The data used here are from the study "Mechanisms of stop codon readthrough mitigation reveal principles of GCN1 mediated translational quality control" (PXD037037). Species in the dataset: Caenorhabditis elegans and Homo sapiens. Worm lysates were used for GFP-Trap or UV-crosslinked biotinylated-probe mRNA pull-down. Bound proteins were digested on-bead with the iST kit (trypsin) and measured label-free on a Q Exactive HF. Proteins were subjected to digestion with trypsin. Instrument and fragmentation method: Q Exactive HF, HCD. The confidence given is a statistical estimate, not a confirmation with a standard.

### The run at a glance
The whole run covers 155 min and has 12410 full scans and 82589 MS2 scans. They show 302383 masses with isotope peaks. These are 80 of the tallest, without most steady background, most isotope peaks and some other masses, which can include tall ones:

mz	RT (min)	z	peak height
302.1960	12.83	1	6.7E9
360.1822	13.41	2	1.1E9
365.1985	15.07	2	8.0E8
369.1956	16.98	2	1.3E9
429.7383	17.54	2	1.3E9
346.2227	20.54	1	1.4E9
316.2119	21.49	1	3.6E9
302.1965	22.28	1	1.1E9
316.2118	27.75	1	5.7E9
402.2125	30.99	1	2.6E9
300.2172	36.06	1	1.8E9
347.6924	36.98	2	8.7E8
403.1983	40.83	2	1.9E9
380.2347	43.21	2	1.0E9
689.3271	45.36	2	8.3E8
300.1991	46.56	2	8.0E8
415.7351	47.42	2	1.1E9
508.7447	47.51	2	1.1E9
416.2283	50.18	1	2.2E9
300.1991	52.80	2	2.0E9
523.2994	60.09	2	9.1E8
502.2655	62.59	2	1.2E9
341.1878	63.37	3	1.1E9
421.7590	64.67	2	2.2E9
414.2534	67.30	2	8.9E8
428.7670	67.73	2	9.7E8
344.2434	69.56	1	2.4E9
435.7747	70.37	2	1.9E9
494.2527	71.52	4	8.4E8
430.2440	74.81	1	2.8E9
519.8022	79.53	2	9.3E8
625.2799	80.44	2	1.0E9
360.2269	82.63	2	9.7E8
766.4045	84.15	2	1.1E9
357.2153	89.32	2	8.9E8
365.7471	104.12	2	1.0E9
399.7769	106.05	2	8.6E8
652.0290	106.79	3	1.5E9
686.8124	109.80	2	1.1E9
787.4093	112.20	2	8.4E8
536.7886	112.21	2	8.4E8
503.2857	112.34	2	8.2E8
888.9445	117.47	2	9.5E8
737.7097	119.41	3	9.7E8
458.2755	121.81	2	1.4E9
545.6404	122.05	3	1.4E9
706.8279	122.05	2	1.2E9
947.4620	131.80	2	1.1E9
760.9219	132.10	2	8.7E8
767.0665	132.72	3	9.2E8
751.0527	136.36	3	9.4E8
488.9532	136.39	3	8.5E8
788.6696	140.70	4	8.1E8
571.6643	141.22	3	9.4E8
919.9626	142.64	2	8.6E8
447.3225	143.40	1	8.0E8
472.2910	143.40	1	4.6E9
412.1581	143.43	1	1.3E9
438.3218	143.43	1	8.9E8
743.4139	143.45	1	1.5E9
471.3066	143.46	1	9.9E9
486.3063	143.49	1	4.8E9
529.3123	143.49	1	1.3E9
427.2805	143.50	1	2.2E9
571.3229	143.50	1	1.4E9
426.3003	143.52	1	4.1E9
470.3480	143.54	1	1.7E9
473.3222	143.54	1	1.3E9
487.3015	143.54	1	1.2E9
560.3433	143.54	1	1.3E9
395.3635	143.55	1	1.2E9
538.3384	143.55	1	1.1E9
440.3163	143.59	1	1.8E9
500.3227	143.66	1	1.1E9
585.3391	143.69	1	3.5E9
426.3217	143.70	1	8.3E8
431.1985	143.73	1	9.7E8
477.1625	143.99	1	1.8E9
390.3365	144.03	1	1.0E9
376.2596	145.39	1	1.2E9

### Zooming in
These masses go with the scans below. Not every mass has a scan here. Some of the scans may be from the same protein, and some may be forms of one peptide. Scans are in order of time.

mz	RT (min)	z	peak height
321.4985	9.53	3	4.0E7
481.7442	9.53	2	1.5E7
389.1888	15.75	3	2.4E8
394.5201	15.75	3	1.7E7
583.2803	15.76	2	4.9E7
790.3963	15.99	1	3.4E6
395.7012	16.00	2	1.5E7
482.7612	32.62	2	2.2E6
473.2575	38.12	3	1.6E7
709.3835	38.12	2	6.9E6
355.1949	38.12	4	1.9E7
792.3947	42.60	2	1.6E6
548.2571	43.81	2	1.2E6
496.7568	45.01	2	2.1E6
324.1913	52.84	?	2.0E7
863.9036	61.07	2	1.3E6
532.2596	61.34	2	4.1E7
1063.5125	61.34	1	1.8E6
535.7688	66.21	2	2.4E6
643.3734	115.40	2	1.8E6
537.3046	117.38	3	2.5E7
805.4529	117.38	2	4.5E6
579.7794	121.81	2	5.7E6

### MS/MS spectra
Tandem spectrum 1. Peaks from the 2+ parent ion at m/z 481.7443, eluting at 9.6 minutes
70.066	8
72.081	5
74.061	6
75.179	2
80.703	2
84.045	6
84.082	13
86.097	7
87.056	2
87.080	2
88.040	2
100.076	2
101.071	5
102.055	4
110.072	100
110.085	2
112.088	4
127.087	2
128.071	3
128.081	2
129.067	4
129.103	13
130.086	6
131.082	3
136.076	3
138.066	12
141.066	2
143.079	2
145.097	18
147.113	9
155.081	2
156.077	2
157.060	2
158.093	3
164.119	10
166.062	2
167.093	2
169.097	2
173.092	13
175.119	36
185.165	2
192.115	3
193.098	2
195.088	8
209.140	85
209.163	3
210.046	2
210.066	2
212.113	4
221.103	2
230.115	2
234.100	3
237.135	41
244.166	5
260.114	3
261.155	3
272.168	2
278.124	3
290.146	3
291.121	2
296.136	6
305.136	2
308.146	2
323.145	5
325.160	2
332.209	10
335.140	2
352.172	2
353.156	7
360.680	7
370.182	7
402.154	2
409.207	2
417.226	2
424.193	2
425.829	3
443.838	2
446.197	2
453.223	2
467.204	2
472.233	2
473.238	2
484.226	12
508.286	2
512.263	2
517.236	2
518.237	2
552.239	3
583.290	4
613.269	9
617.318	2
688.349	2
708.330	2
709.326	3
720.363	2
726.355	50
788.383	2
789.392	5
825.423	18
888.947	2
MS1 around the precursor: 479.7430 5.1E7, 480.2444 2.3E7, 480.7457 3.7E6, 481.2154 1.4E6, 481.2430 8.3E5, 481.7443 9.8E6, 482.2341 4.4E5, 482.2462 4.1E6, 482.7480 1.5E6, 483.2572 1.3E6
Best match: HVLEGHDR
Confidence: almost certain, 99%
Annotation: 110.072 is imm. H; 209.140 is a2+; 726.355 is y6+; 237.135 is b2+; 175.119 is y1+; 825.423 is y7+; 484.226 is y4+; 332.209 is b3-H2O+; 613.269 is y5+; 195.088 is int(GH); 86.097 is imm. L/I; 84.045 is imm. E-H2O; 72.081 is imm. V; 102.055 is imm. E; 112.088 is imm. R-NH3; 290.146 is y2+; 158.093 is y1-NH3+; 709.326 is y6-NH3+; 467.204 is y4-NH3+; 167.093 is int(GH-CO); 88.040 is imm. D

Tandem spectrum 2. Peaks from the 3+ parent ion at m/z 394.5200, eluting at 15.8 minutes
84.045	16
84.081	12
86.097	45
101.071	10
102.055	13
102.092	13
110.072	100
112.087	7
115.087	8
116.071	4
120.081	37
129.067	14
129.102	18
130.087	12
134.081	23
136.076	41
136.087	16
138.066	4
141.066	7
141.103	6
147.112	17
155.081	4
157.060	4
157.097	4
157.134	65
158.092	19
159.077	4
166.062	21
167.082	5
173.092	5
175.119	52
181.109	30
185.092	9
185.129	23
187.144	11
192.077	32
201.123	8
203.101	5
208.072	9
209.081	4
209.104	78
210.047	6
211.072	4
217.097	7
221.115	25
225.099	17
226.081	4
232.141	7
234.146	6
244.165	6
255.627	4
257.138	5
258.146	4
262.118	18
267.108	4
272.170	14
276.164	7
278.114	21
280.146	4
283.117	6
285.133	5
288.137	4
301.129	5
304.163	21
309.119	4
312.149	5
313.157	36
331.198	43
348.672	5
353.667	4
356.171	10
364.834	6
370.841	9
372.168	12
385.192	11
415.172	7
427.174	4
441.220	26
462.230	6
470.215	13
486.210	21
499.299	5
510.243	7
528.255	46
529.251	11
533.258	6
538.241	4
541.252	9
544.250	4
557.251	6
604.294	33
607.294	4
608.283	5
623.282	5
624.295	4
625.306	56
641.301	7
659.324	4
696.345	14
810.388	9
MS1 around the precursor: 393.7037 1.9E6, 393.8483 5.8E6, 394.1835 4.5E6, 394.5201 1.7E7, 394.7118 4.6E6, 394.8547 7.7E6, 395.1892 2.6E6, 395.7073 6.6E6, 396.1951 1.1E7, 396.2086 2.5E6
Best match: AH[Oxidation]FNAPSHER
Confidence: more likely than not, 70%
Annotation: 110.072 is imm. H; 625.306 is y5+; 175.119 is y1+; 528.255 is y4+; 120.081 is imm. F; 313.157 is y5++; 441.220 is y3+; 221.115 is y3++; 304.163 is y2+; 486.210 is b4+; 158.092 is y1-NH3+; 225.099 is b2+; 84.045 is imm. E-H2O; 696.345 is y6+; 102.055 is imm. E; 372.168 is b3+; 529.251 is a5+; 810.388 is y7+; 370.841 is y9+++; 510.243 is y4-H2O+; 112.087 is imm. R-NH3; 415.172 is int(H[Oxidation]FN); 557.251 is b5+; 608.283 is y5-NH3+; 348.672 is y6++; 607.294 is y5-H2O+; 255.627 is y4-H2O++

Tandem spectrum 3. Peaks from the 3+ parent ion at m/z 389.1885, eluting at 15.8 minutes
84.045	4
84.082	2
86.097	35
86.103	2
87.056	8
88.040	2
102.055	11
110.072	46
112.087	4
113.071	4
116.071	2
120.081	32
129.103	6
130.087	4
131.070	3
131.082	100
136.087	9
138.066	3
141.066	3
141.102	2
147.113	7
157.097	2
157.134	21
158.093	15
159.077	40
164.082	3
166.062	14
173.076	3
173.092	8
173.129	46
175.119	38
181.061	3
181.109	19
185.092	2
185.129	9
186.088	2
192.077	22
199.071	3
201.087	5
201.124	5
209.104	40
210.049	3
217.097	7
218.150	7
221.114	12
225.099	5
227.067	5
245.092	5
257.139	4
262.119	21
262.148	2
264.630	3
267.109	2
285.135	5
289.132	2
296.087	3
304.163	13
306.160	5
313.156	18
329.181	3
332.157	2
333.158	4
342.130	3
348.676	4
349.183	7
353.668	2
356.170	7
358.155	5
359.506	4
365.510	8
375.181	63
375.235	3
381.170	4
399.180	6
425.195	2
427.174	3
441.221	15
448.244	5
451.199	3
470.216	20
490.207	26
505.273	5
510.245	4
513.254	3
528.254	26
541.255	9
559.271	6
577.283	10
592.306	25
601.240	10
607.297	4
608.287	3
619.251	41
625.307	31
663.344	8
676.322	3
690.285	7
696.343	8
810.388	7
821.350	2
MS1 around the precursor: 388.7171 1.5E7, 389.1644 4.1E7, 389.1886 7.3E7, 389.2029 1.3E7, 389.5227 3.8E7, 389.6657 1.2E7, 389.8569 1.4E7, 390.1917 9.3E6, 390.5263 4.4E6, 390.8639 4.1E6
Best match: AHFNAPSHER
Confidence: almost certain, 99%
Annotation: 110.072 is imm. H; 209.104 is b2+; 175.119 is y1+; 120.081 is imm. F; 625.307 is y5+; 528.254 is y4+; 470.216 is b4+; 181.109 is a2+; 313.156 is y5++; 441.221 is y3+; 158.093 is y1-NH3+; 304.163 is y2+; 221.114 is y3++; 102.055 is imm. E; 541.255 is b5+; 365.510 is y9+++; 87.056 is imm. N; 696.343 is y6+; 356.170 is b3+; 810.388 is y7+; 399.180 is int(HFN); 84.045 is imm. E-H2O; 112.087 is imm. R-NH3; 333.158 is int(FNA); 348.676 is y6++; 607.297 is y5-H2O+; 510.245 is y4-H2O+; 513.254 is a5+; 264.630 is y4++

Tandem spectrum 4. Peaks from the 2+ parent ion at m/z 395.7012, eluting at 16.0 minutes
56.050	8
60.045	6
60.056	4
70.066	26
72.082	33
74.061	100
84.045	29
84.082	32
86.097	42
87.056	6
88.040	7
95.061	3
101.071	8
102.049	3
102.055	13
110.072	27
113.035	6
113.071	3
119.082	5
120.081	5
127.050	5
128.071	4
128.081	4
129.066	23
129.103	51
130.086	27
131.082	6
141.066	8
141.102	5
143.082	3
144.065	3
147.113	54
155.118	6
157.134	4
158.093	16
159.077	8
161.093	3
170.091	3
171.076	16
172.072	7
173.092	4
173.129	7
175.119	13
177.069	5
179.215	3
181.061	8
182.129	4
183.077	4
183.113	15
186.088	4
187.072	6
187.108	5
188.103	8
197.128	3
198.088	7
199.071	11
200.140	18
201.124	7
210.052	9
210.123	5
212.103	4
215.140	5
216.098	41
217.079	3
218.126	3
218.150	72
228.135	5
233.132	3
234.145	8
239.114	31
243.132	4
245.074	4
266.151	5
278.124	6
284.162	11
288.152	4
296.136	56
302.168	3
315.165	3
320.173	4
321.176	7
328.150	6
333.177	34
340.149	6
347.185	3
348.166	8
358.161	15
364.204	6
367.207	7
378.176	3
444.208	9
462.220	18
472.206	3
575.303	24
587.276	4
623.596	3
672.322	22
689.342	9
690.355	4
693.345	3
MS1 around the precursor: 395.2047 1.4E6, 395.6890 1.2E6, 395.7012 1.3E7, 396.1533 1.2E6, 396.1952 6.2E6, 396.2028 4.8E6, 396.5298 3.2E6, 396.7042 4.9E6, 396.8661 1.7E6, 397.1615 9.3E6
Best match: TNLEDAK
Confidence: almost certain, 99%
Annotation: 74.061 is a1+; 218.150 is y2+; 147.113 is y1+; 129.103 is y1-H2O+; 86.097 is imm. L/I; 216.098 is b2+; 333.177 is y3+; 84.082 is imm. K-NH3; 84.045 is imm. E-H2O; 130.086 is y1-NH3+; 575.303 is y5+; 672.322 is y6-NH3+; 200.140 is y2-H2O+; 462.220 is y4+; 358.161 is int(LED); 102.055 is imm. E; 199.071 is b2-NH3+; 444.208 is y4-H2O+; 689.342 is y6+; 188.103 is a2+; 198.088 is b2-H2O+; 88.040 is imm. D; 201.124 is y2-NH3+; 340.149 is int(LED-H2O); 87.056 is imm. N; 288.152 is y5++; 315.165 is y3-H2O+; 472.206 is int(NLED)

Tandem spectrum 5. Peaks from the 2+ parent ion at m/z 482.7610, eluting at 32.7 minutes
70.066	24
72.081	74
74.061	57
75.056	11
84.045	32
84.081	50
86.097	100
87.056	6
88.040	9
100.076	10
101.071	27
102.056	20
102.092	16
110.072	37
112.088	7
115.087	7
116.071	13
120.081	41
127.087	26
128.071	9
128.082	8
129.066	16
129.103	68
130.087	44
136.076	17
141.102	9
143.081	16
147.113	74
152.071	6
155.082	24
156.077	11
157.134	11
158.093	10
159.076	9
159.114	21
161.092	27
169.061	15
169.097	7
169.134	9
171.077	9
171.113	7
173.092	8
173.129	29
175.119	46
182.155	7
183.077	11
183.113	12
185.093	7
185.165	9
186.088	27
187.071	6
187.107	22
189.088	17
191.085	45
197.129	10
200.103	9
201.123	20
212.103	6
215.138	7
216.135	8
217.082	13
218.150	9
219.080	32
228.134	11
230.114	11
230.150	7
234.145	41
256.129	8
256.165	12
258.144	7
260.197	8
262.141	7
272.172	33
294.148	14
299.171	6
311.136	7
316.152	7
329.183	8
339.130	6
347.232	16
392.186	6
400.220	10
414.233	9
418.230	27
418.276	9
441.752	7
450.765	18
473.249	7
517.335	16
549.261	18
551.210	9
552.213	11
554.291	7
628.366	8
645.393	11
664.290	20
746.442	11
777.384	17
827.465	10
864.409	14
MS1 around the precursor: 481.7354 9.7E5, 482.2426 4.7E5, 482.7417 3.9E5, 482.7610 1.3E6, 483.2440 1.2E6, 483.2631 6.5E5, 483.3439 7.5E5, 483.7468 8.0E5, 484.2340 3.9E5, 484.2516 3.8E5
Best match: M[Oxidation]ATQVALSK
Confidence: almost certain, 99%
Annotation: 86.097 is imm. L/I; 72.081 is imm. V; 147.113 is y1+; 129.103 is y1-H2O+; 74.061 is imm. T; 84.081 is imm. K-NH3; 191.085 is a2+; 130.087 is y1-NH3+; 234.145 is y2+; 84.045 is imm. Q-NH3; 219.080 is b2+; 101.071 is imm. Q; 155.082 is b2-CH4SO+; 201.123 is y4-NH3++; 450.765 is p-CH4SO++; 347.232 is y3+; 517.335 is y5+; 746.442 is y7+; 645.393 is y6+; 400.220 is int(ATQV); 256.129 is b3-CH4SO+; 216.135 is y2-H2O+; 329.183 is int(TQV); 628.366 is y6-NH3+; 554.291 is b6-CH4SO+; 299.171 is int(QVA)

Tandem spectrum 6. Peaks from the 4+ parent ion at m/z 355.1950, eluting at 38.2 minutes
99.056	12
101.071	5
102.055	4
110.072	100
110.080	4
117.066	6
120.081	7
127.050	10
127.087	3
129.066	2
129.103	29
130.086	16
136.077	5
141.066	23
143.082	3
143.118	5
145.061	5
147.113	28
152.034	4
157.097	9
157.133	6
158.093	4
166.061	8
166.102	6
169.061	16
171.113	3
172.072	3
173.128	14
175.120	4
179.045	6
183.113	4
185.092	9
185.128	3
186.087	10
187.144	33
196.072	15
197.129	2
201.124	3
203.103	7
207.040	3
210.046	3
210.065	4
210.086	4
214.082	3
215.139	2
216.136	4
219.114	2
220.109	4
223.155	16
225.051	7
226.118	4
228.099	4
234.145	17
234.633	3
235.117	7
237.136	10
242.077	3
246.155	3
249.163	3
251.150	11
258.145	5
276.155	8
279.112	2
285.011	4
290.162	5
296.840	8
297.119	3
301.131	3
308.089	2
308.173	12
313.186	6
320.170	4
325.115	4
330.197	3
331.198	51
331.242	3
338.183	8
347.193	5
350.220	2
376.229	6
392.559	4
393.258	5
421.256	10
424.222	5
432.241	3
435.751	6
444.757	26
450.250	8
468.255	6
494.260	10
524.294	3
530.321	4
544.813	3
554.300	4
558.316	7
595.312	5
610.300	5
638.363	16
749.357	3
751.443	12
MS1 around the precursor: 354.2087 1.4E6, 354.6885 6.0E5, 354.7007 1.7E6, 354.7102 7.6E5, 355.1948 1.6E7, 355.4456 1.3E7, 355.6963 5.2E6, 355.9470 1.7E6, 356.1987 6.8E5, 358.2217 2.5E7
Best match: ANGSTVHIGIHPSK
Confidence: almost certain, 99%
Annotation: 110.072 is imm. H; 331.198 is y3+; 129.103 is y1-H2O+; 147.113 is y1+; 444.757 is y8++; 234.145 is y2+; 169.061 is b2-NH3+; 638.363 is y6+; 130.086 is y1-NH3+; 173.128 is int(TV-CO); 308.173 is int(HIG); 751.443 is y7+; 251.150 is y7+++; 237.136 is int(VH); 421.256 is int(HIGI); 186.087 is b2+; 127.050 is int(GS-H2O); 157.097 is y3-H2O++; 185.092 is int(PS); 296.840 is y8+++; 450.250 is y4-H2O+; 338.183 is int(TVH); 376.229 is y7++; 435.751 is y8-H2O++; 313.186 is y3-H2O+; 468.255 is y4+; 166.102 is y3++; 117.066 is int(GS-CO); 143.118 is int(IG-CO); 145.061 is int(GS); 158.093 is a2+; 226.118 is y4-NH3++; 183.113 is int(TV-H2O); 320.170 is int(TVH-H2O); 392.559 is y11+++; 216.136 is y2-H2O+; 201.124 is int(TV); 544.813 is y10++; 172.072 is int(NG); 171.113 is int(IG); 234.633 is y4++; 350.220 is int(VHI)

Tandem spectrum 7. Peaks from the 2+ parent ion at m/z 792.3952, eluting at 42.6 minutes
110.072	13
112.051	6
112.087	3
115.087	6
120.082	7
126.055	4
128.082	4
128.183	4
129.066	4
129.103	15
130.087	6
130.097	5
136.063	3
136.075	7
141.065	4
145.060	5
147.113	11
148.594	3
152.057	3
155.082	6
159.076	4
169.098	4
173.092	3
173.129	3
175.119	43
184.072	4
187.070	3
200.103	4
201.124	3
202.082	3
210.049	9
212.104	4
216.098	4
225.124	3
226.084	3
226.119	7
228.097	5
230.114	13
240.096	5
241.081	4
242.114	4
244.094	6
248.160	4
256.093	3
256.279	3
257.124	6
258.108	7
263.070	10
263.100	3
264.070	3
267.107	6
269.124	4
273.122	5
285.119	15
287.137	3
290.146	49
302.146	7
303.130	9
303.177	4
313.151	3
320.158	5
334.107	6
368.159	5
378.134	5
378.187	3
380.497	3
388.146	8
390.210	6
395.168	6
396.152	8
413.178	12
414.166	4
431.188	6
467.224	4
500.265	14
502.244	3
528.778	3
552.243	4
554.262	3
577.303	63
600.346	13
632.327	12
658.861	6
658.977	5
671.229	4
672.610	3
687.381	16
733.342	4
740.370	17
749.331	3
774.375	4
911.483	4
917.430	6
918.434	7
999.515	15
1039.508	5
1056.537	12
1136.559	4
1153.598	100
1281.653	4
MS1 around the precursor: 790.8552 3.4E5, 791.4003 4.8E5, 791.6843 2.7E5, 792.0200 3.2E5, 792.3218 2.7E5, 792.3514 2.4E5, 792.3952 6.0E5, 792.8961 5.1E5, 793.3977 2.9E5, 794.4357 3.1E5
Best match: GSGTQPGPSQSPISQR
Confidence: almost certain, 99%
Annotation: 1153.598 is y11+; 577.303 is y11++; 175.119 is y1+; 687.381 is y6+; 285.119 is b4-H2O+; 999.515 is y9+; 500.265 is y9++; 600.346 is y5+; 230.114 is int(TQ); 1056.537 is y10+; 632.327 is y12-H2O++; 413.178 is b5-H2O+; 303.130 is b4+; 226.119 is int(QP); 390.210 is y3+; 431.188 is b5+; 155.082 is int(PG); 1039.508 is y10-NH3+; 145.060 is b2+; 242.114 is int(GPS); 303.177 is y2+; 269.124 is int(GTQ-H2O); 212.104 is int(TQ-H2O); 414.166 is b5-NH3+; 1281.653 is y12+; 1136.559 is y11-NH3+; 141.065 is int(GT-H2O); 184.072 is b3-H2O+; 216.098 is int(SQ); 467.224 is int(PGPSQ); 159.076 is int(GT); 528.778 is y10++; 313.151 is int(PSQ); 173.129 is int(IS-CO); 112.087 is imm. R-NH3; 287.137 is int(GTQ); 201.124 is int(IS); 202.082 is b3+

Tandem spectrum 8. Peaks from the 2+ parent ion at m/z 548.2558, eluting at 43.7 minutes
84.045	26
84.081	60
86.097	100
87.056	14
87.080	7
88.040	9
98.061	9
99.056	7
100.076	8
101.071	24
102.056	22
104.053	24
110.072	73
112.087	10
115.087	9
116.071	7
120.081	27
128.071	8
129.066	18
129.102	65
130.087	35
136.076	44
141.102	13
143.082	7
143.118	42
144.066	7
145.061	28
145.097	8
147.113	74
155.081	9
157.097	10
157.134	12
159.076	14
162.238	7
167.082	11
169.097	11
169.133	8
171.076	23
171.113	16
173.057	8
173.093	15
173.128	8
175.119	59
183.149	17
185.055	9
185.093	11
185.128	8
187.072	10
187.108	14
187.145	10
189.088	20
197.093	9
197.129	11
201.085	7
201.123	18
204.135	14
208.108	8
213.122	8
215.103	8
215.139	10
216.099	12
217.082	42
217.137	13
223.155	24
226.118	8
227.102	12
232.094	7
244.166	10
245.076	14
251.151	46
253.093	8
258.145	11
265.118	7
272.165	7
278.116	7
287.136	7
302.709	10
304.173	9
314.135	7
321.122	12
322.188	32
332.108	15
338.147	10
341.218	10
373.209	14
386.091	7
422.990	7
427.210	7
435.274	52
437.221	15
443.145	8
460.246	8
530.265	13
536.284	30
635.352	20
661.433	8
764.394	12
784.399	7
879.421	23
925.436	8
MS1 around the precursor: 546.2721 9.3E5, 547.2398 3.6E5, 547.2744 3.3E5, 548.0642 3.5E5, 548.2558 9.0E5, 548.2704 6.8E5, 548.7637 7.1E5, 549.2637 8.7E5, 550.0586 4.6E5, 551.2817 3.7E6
Best match: TDDEVVVM[Dioxidation]R
Confidence: highly likely, 90%
Annotation: 175.119 is y1+; 217.082 is b2+; 536.284 is y4+; 84.045 is imm. E-H2O; 104.053 is imm. M; 879.421 is y7+; 102.056 is imm. E; 189.088 is a2+; 635.352 is y5+; 437.221 is y3+; 332.108 is b3+; 764.394 is y6+; 321.122 is y2-NH3+; 112.087 is imm. R-NH3; 338.147 is y2+; 88.040 is imm. D

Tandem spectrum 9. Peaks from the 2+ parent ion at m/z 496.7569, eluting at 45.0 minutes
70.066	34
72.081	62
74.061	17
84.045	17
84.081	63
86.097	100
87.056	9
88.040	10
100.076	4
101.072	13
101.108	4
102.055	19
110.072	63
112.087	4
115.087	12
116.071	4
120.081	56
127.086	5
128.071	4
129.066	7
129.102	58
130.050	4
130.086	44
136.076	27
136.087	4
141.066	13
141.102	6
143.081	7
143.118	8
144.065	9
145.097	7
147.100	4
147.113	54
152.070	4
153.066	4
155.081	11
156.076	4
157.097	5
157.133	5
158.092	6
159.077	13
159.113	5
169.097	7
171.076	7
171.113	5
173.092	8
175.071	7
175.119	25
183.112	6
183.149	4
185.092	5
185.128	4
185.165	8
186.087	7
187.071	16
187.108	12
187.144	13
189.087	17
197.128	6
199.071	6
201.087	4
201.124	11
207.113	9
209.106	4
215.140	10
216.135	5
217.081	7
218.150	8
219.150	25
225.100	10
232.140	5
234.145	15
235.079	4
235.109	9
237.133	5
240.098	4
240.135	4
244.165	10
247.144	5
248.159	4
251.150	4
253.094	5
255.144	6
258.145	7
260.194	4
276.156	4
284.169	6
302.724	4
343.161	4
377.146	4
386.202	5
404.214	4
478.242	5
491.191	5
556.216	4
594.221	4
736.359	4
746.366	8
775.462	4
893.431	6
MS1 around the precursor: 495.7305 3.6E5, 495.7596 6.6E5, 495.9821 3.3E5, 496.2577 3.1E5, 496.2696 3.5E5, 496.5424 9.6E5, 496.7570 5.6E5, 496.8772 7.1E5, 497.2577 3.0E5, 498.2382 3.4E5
Best match: VFNDIQEK
Confidence: highly likely, 95%
Annotation: 86.097 is imm. L/I; 84.081 is imm. K-NH3; 72.081 is imm. V; 129.102 is y1-H2O+; 120.081 is imm. F; 147.113 is y1+; 130.086 is y1-NH3+; 219.150 is a2+; 102.055 is imm. E; 84.045 is imm. E-H2O; 101.072 is imm. Q; 88.040 is imm. D; 87.056 is imm. N; 746.366 is y6+; 258.145 is y2-H2O+; 893.431 is y7+; 247.144 is b2+; 386.202 is y3-H2O+; 343.161 is int(NDI); 404.214 is y3+; 276.156 is y2+; 101.108 is imm. K; 377.146 is int(FND)

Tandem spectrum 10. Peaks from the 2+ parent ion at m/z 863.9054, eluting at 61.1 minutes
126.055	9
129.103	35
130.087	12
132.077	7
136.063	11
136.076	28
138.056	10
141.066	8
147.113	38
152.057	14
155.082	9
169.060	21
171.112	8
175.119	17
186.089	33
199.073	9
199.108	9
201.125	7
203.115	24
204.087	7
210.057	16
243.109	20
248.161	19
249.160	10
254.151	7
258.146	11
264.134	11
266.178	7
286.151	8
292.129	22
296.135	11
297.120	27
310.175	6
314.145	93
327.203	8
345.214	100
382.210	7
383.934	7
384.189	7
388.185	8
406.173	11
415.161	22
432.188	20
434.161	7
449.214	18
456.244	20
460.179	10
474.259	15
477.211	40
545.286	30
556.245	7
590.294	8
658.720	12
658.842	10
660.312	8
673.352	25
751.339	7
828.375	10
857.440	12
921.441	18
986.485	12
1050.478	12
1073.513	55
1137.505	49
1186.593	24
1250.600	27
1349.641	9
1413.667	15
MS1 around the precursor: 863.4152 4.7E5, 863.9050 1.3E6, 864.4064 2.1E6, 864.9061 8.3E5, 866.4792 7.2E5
Best match: ANQYLSETM[Oxidation]GAAEPTK
Confidence: almost certain, 99%
Annotation: 345.214 is y3+; 314.145 is b3+; 1073.513 is y11-CH4SO+; 1137.505 is y11+; 477.211 is b4+; 147.113 is y1+; 129.103 is y1-H2O+; 186.089 is b2+; 545.286 is y5+; 136.076 is imm. Y; 1250.600 is y12+; 297.120 is b3-NH3+; 673.352 is y7+; 1186.593 is y12-CH4SO+; 292.129 is int(QY); 169.060 is b2-NH3+; 456.244 is y4-H2O+; 243.109 is int(NQ); 248.161 is y2+; 449.214 is a4+; 921.441 is y9+; 474.259 is y4+; 1413.667 is y13+; 130.087 is y1-NH3+; 1050.478 is y10+; 986.485 is y10-CH4SO+; 857.440 is y9-CH4SO+; 264.134 is int(QY-CO); 406.173 is int(NQY); 296.135 is b3-H2O+; 828.375 is y15++; 460.179 is b4-NH3+; 199.108 is int(PT); 327.203 is y3-H2O+; 171.112 is int(PT-CO); 286.151 is a3+; 590.294 is b5+; 201.125 is int(LS)

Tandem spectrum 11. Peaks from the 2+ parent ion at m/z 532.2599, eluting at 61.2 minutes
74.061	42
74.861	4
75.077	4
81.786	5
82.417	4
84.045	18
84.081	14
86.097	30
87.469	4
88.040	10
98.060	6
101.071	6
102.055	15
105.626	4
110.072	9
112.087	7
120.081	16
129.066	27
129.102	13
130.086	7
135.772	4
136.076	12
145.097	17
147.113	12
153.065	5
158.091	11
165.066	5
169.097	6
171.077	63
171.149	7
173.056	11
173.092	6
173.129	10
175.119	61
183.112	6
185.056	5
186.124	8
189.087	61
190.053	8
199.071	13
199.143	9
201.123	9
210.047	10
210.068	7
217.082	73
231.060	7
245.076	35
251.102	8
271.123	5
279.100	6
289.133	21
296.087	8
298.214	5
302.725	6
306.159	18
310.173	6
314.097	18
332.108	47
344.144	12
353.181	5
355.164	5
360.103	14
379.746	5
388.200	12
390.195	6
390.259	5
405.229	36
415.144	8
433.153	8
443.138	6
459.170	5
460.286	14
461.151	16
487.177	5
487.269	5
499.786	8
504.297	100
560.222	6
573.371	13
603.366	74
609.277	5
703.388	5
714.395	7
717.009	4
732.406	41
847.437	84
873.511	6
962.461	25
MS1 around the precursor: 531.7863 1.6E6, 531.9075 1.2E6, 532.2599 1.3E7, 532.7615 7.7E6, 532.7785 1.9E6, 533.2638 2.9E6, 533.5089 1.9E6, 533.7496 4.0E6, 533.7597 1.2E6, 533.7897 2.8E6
Compared with scan 8, this peptide measures about 31.99 Da lighter. Shared peaks include scan 8's b2+, b3+ and y1+. Moved by the same mass: that scan's y2+ to 306.159, y3+ to 405.229, y4+ to 504.297, y5+ to 603.366, y6+ to 732.406.
Best match: TDDEVVVMR
Confidence: almost certain, 99%
Annotation: 504.297 is y4+; 847.437 is y7+; 603.366 is y5+; 217.082 is b2+; 175.119 is y1+; 189.087 is a2+; 332.108 is b3+; 74.061 is a1+; 732.406 is y6+; 405.229 is y3+; 245.076 is int(DE); 962.461 is y8+; 289.133 is y2-NH3+; 306.159 is y2+; 84.045 is imm. E-H2O; 314.097 is b3-H2O+; 461.151 is b4+; 102.055 is imm. E; 360.103 is int(DDE); 199.071 is b2-H2O+; 388.200 is y3-NH3+; 344.144 is int(DEV); 158.091 is y1-NH3+; 88.040 is imm. D; 199.143 is int(VV); 231.060 is int(DD); 714.395 is y6-H2O+; 112.087 is imm. R-NH3; 171.149 is int(VV-CO); 443.138 is b4-H2O+; 560.222 is b5+; 487.269 is y4-NH3+; 459.170 is int(DDEV); 298.214 is int(VVV)

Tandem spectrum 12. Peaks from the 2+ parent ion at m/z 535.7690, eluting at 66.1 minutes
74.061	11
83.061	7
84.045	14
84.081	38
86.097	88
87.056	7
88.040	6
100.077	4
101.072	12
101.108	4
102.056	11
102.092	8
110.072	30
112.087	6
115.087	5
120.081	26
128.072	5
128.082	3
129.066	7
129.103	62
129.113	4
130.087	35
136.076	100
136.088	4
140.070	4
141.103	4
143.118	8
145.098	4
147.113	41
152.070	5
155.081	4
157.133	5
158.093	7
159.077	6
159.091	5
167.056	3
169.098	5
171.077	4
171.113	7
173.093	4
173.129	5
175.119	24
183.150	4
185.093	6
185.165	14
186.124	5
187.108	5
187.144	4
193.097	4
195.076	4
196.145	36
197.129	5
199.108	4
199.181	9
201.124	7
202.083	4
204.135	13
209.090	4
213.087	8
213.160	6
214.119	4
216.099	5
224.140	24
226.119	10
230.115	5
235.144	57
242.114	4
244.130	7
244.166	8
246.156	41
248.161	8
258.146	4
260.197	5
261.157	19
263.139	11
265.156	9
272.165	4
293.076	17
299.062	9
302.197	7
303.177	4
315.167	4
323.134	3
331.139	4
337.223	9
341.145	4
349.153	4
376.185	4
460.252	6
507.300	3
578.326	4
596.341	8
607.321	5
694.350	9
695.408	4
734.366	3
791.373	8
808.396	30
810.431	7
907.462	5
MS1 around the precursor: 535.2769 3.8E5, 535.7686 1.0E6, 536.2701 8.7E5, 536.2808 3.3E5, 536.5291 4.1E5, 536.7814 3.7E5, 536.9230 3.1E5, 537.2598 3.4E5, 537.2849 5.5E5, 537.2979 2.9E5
Best match: YVNSFVDAR
Confidence: almost certain, 99%
Annotation: 136.076 is imm. Y; 235.144 is a2+; 246.156 is y2+; 808.396 is y7+; 120.081 is imm. F; 175.119 is y1+; 263.139 is b2+; 694.350 is y6+; 791.373 is y7-NH3+; 87.056 is imm. N; 158.093 is y1-NH3+; 112.087 is imm. R-NH3; 460.252 is y4+; 88.040 is imm. D; 607.321 is y5+; 907.462 is y8+; 129.113 is imm. R; 331.139 is int(NSF-H2O); 349.153 is int(NSF)

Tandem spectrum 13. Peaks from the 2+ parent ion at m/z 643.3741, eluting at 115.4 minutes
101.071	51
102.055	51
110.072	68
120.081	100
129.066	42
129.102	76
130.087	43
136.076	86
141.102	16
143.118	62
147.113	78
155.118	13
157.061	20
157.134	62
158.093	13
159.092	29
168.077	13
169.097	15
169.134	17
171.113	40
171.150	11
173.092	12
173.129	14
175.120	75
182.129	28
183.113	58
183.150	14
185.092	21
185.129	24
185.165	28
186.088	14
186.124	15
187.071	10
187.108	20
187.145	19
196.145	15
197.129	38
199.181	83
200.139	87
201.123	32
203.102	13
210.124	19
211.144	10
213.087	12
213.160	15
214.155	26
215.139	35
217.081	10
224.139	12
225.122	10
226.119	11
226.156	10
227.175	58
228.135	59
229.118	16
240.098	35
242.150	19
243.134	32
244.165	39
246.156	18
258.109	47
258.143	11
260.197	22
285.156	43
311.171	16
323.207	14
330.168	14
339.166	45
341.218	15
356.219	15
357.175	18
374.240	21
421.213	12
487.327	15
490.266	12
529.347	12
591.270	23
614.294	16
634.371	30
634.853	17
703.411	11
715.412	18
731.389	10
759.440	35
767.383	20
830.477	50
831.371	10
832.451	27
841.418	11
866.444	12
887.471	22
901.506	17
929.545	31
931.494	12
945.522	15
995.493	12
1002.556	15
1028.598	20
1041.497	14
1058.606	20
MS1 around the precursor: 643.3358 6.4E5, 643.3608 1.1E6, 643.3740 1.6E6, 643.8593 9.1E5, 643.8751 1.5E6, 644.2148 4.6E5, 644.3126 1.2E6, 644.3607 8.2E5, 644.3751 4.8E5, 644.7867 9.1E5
Best match: QVLLESEINLK
Confidence: almost certain, 99%
Annotation: 200.139 is a2+; 147.113 is y1+; 129.102 is y1-H2O+; 228.135 is b2+; 101.071 is a1+; 102.055 is imm. E; 130.087 is y1-NH3+; 634.371 is p-H2O++; 832.451 is y7+; 260.197 is y2+; 374.240 is y3+; 1058.606 is y9+; 210.124 is b2-H2O+; 634.853 is p-NH3++; 487.327 is y4+; 341.218 is b3+; 945.522 is y8+; 323.207 is b3-H2O+; 703.411 is y6+

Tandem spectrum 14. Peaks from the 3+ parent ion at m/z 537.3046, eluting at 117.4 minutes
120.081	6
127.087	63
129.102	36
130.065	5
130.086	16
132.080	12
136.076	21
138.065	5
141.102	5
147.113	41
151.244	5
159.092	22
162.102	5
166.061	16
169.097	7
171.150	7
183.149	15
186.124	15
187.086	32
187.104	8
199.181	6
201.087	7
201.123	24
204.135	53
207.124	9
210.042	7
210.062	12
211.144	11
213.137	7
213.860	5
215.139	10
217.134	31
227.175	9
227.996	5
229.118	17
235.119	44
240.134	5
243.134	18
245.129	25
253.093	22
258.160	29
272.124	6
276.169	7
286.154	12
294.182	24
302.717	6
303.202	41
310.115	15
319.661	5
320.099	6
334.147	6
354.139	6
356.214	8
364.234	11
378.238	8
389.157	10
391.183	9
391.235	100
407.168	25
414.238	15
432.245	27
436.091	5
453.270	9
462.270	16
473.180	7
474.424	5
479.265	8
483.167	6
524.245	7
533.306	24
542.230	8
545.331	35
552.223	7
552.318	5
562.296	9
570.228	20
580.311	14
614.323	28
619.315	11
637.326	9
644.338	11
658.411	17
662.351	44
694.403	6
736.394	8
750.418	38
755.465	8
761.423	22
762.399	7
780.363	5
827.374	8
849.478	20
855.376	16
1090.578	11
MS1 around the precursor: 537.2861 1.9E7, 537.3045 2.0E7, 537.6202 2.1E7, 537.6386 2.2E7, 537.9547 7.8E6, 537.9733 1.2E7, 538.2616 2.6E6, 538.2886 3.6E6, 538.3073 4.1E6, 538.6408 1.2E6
Best match: LLHDTIGVVEAAPFK
Confidence: almost certain, 99%
Annotation: 391.235 is y3+; 662.351 is y6+; 147.113 is y1+; 750.418 is b7+; 129.102 is y1-H2O+; 533.306 is y5+; 294.182 is y2+; 761.423 is y7+; 849.478 is b8+; 462.270 is y4+; 130.086 is y1-NH3+; 580.311 is b5+; 644.338 is y6-H2O+; 364.234 is b3+; 227.175 is b2+; 562.296 is b5-H2O+; 479.265 is b4+; 276.169 is y2-H2O+; 354.139 is int(HDT); 199.181 is a2+; 272.124 is int(EAA); 120.081 is imm. F; 240.134 is b4++; 552.318 is a5+
Probably mixed in: VWPHGDYPLIEVGK [z=3] - 204.135 is y2+; 286.154 is b2+; 303.202 is y3+; 432.245 is y4+; 545.331 is y5+; 658.411 is y6+; 755.465 is y7+; 855.376 is b7+; 1090.578 is y10+

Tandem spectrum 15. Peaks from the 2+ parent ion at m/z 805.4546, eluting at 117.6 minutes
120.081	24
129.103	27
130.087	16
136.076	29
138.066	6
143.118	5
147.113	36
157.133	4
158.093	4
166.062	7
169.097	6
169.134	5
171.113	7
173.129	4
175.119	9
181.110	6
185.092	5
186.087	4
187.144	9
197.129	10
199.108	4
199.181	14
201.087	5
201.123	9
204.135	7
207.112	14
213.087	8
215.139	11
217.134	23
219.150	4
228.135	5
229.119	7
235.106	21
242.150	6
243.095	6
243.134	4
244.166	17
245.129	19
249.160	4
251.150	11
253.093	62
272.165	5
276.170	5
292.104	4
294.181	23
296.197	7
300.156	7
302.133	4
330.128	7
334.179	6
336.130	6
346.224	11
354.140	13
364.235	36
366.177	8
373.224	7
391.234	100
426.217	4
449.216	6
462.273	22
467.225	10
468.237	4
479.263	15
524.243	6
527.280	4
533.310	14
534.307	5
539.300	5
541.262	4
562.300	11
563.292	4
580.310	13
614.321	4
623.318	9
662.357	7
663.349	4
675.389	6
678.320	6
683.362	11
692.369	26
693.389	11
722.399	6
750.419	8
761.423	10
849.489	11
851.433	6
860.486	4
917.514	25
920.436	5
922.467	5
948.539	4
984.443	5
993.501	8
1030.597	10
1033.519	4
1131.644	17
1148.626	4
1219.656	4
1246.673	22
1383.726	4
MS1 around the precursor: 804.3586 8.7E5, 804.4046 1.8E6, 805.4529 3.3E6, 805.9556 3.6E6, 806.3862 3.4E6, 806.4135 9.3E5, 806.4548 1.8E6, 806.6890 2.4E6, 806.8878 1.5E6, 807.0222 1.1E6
The same neutral mass as scan 14, in a different charge state and at about the same time. Shared peaks include that scan's b8+, y1+, y2+, y3+, y4+, y5+, y6+ and y7+.
Best match: LLHDTIGVVEAAPFK
Confidence: almost certain, 99%
Annotation: 391.234 is y3+; 253.093 is int(HD); 147.113 is y1+; 364.235 is b3+; 129.103 is y1-H2O+; 692.369 is y13++; 917.514 is y9+; 120.081 is imm. F; 294.181 is y2+; 217.134 is int(PF-CO); 462.273 is y4+; 1246.673 is y12+; 245.129 is int(PF); 1131.644 is y11+; 130.087 is y1-NH3+; 479.263 is b4+; 199.181 is a2+; 533.310 is y5+; 354.140 is int(HDT); 580.310 is b5+; 346.224 is b3-H2O+; 693.389 is b6+; 251.150 is int(LH); 215.139 is int(TI); 562.300 is b5-H2O+; 849.489 is b8+; 683.362 is y13-H2O++; 197.129 is int(TI-H2O); 467.225 is int(LHDT); 761.423 is y7+; 1030.597 is y10+; 201.123 is int(VE-CO); 187.144 is int(TI-CO); 750.419 is b7+; 366.177 is int(LHD); 373.224 is y3-H2O+; 662.357 is y6+; 171.113 is int(IG); 300.156 is int(VEA); 229.119 is int(VE); 169.097 is int(AP); 336.130 is int(HDT-H2O); 675.389 is b6-H2O+; 539.300 is b10++; 143.118 is int(IG-CO); 276.170 is y2-H2O+; 201.087 is int(EA); 1219.656 is b12+; 860.486 is y8+; 1148.626 is b11+; 948.539 is b9+; 1383.726 is y13+

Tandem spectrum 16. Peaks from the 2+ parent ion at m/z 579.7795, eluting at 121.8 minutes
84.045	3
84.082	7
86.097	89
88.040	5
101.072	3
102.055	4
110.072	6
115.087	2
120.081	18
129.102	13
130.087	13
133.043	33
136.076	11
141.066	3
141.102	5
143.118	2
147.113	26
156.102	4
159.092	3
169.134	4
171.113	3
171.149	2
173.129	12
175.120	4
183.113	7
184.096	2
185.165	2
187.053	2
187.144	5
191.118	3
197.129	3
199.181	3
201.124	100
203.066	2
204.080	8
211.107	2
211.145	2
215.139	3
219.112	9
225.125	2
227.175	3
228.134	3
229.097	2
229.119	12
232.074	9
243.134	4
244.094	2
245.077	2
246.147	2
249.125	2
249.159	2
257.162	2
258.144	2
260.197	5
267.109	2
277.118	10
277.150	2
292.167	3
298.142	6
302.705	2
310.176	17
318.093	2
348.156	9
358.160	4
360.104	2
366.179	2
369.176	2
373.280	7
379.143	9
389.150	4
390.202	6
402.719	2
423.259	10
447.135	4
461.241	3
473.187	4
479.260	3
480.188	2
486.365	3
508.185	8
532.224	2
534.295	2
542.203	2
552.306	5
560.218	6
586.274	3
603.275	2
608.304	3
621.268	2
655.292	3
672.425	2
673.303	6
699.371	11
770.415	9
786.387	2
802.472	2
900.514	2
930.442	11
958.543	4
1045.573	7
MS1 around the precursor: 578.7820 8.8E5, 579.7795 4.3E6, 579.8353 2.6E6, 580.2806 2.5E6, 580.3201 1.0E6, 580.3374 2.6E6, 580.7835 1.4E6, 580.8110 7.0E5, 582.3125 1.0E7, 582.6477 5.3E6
Best match: DLC[Carbamidomethyl]AFELYK
Confidence: almost certain, 99%
Annotation: 201.124 is a2+; 86.097 is imm. L/I; 133.043 is imm. C(cam); 147.113 is y1+; 120.081 is imm. F; 310.176 is y2+; 129.102 is y1-H2O+; 130.087 is y1-NH3+; 229.119 is b2+; 930.442 is y7+; 136.076 is imm. Y; 699.371 is y5+; 277.118 is int(FE); 423.259 is y3+; 770.415 is y6+; 348.156 is int(AFE); 379.143 is int(C[Carbamidomethyl]AF); 232.074 is int(C[Carbamidomethyl]A); 219.112 is int(AF); 204.080 is int(C[Carbamidomethyl]A-CO); 508.185 is int(C[Carbamidomethyl]AFE); 84.082 is imm. K-NH3; 390.202 is int(FEL); 552.306 is y4+; 88.040 is a1+; 102.055 is imm. E; 389.150 is b3+; 243.134 is int(EL); 215.139 is int(EL-CO); 84.045 is imm. E-H2O; 461.241 is int(AFEL); 191.118 is int(AF-CO); 292.167 is y2-H2O+; 534.295 is y4-H2O+; 211.107 is b2-H2O+; 249.125 is int(FE-CO); 225.125 is int(EL-H2O)
Probably mixed in: ISDDELILIK [z=2] - 260.197 is y2+; 373.280 is y3+; 486.365 is y4+; 560.218 is b5+; 673.303 is b6+; 786.387 is b7+; 958.543 is y8+; 1045.573 is y9+

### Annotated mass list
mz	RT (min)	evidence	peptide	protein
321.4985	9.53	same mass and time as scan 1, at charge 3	HVLEGHDR	copa-1
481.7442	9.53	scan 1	HVLEGHDR	copa-1
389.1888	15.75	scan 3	AHFNAPSHER	rpl-26
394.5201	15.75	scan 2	AH[Oxidation]FNAPSHER (uncertain)	rpl-26, if the peptide is right
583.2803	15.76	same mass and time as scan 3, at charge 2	AHFNAPSHER	rpl-26
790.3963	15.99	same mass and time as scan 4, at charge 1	TNLEDAK	copa-1
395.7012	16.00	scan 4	TNLEDAK	copa-1
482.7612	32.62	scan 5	M[Oxidation]ATQVALSK	unc-57
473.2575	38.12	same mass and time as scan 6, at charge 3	ANGSTVHIGIHPSK	rpl-26
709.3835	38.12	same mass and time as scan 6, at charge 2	ANGSTVHIGIHPSK	rpl-26
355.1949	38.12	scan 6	ANGSTVHIGIHPSK	rpl-26
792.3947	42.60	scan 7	GSGTQPGPSQSPISQR	unc-50
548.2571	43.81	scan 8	TDDEVVVM[Dioxidation]R	rpl-26
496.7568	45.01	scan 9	VFNDIQEK	acp-1
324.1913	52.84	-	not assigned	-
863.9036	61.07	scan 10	ANQYLSETM[Oxidation]GAAEPTK	unc-57
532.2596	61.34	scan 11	TDDEVVVMR	rpl-26
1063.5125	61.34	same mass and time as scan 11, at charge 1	TDDEVVVMR	rpl-26
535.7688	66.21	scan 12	YVNSFVDAR	acp-1
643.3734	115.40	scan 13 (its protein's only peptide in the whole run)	QVLLESEINLK	sas-7 (rests on one peptide)
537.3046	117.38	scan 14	LLHDTIGVVEAAPFK	copa-1
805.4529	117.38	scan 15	LLHDTIGVVEAAPFK	copa-1
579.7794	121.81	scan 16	DLC[Carbamidomethyl]AFELYK	copa-1

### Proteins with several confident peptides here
- Scans 1, 4, 14, 15 and 16: 4 peptides of Coatomer subunit alpha (copa-1, Q9N4H7). These scans cover residues 201-208, 391-399, 950-964 and 1085-1091 of its 1232 residues.
- Scans 3, 6, 8 and 11: 3 peptides of Large ribosomal subunit protein uL24 (rpl-26, Q19869). These scans cover residues 17-26, 51-59 and 89-102 of its 142 residues. Scan 2 may belong here too.
- Scans 5 and 10: 2 peptides of Endophilin-A homolog (unc-57, B1V8A0). These scans cover residues 13-28 and 68-76 of its 381 residues.
- Scans 9 and 12: 2 peptides of Putative acid phosphatase 1 (acp-1, Q23534). These scans cover residues 73-81 and 243-250 of its 426 residues.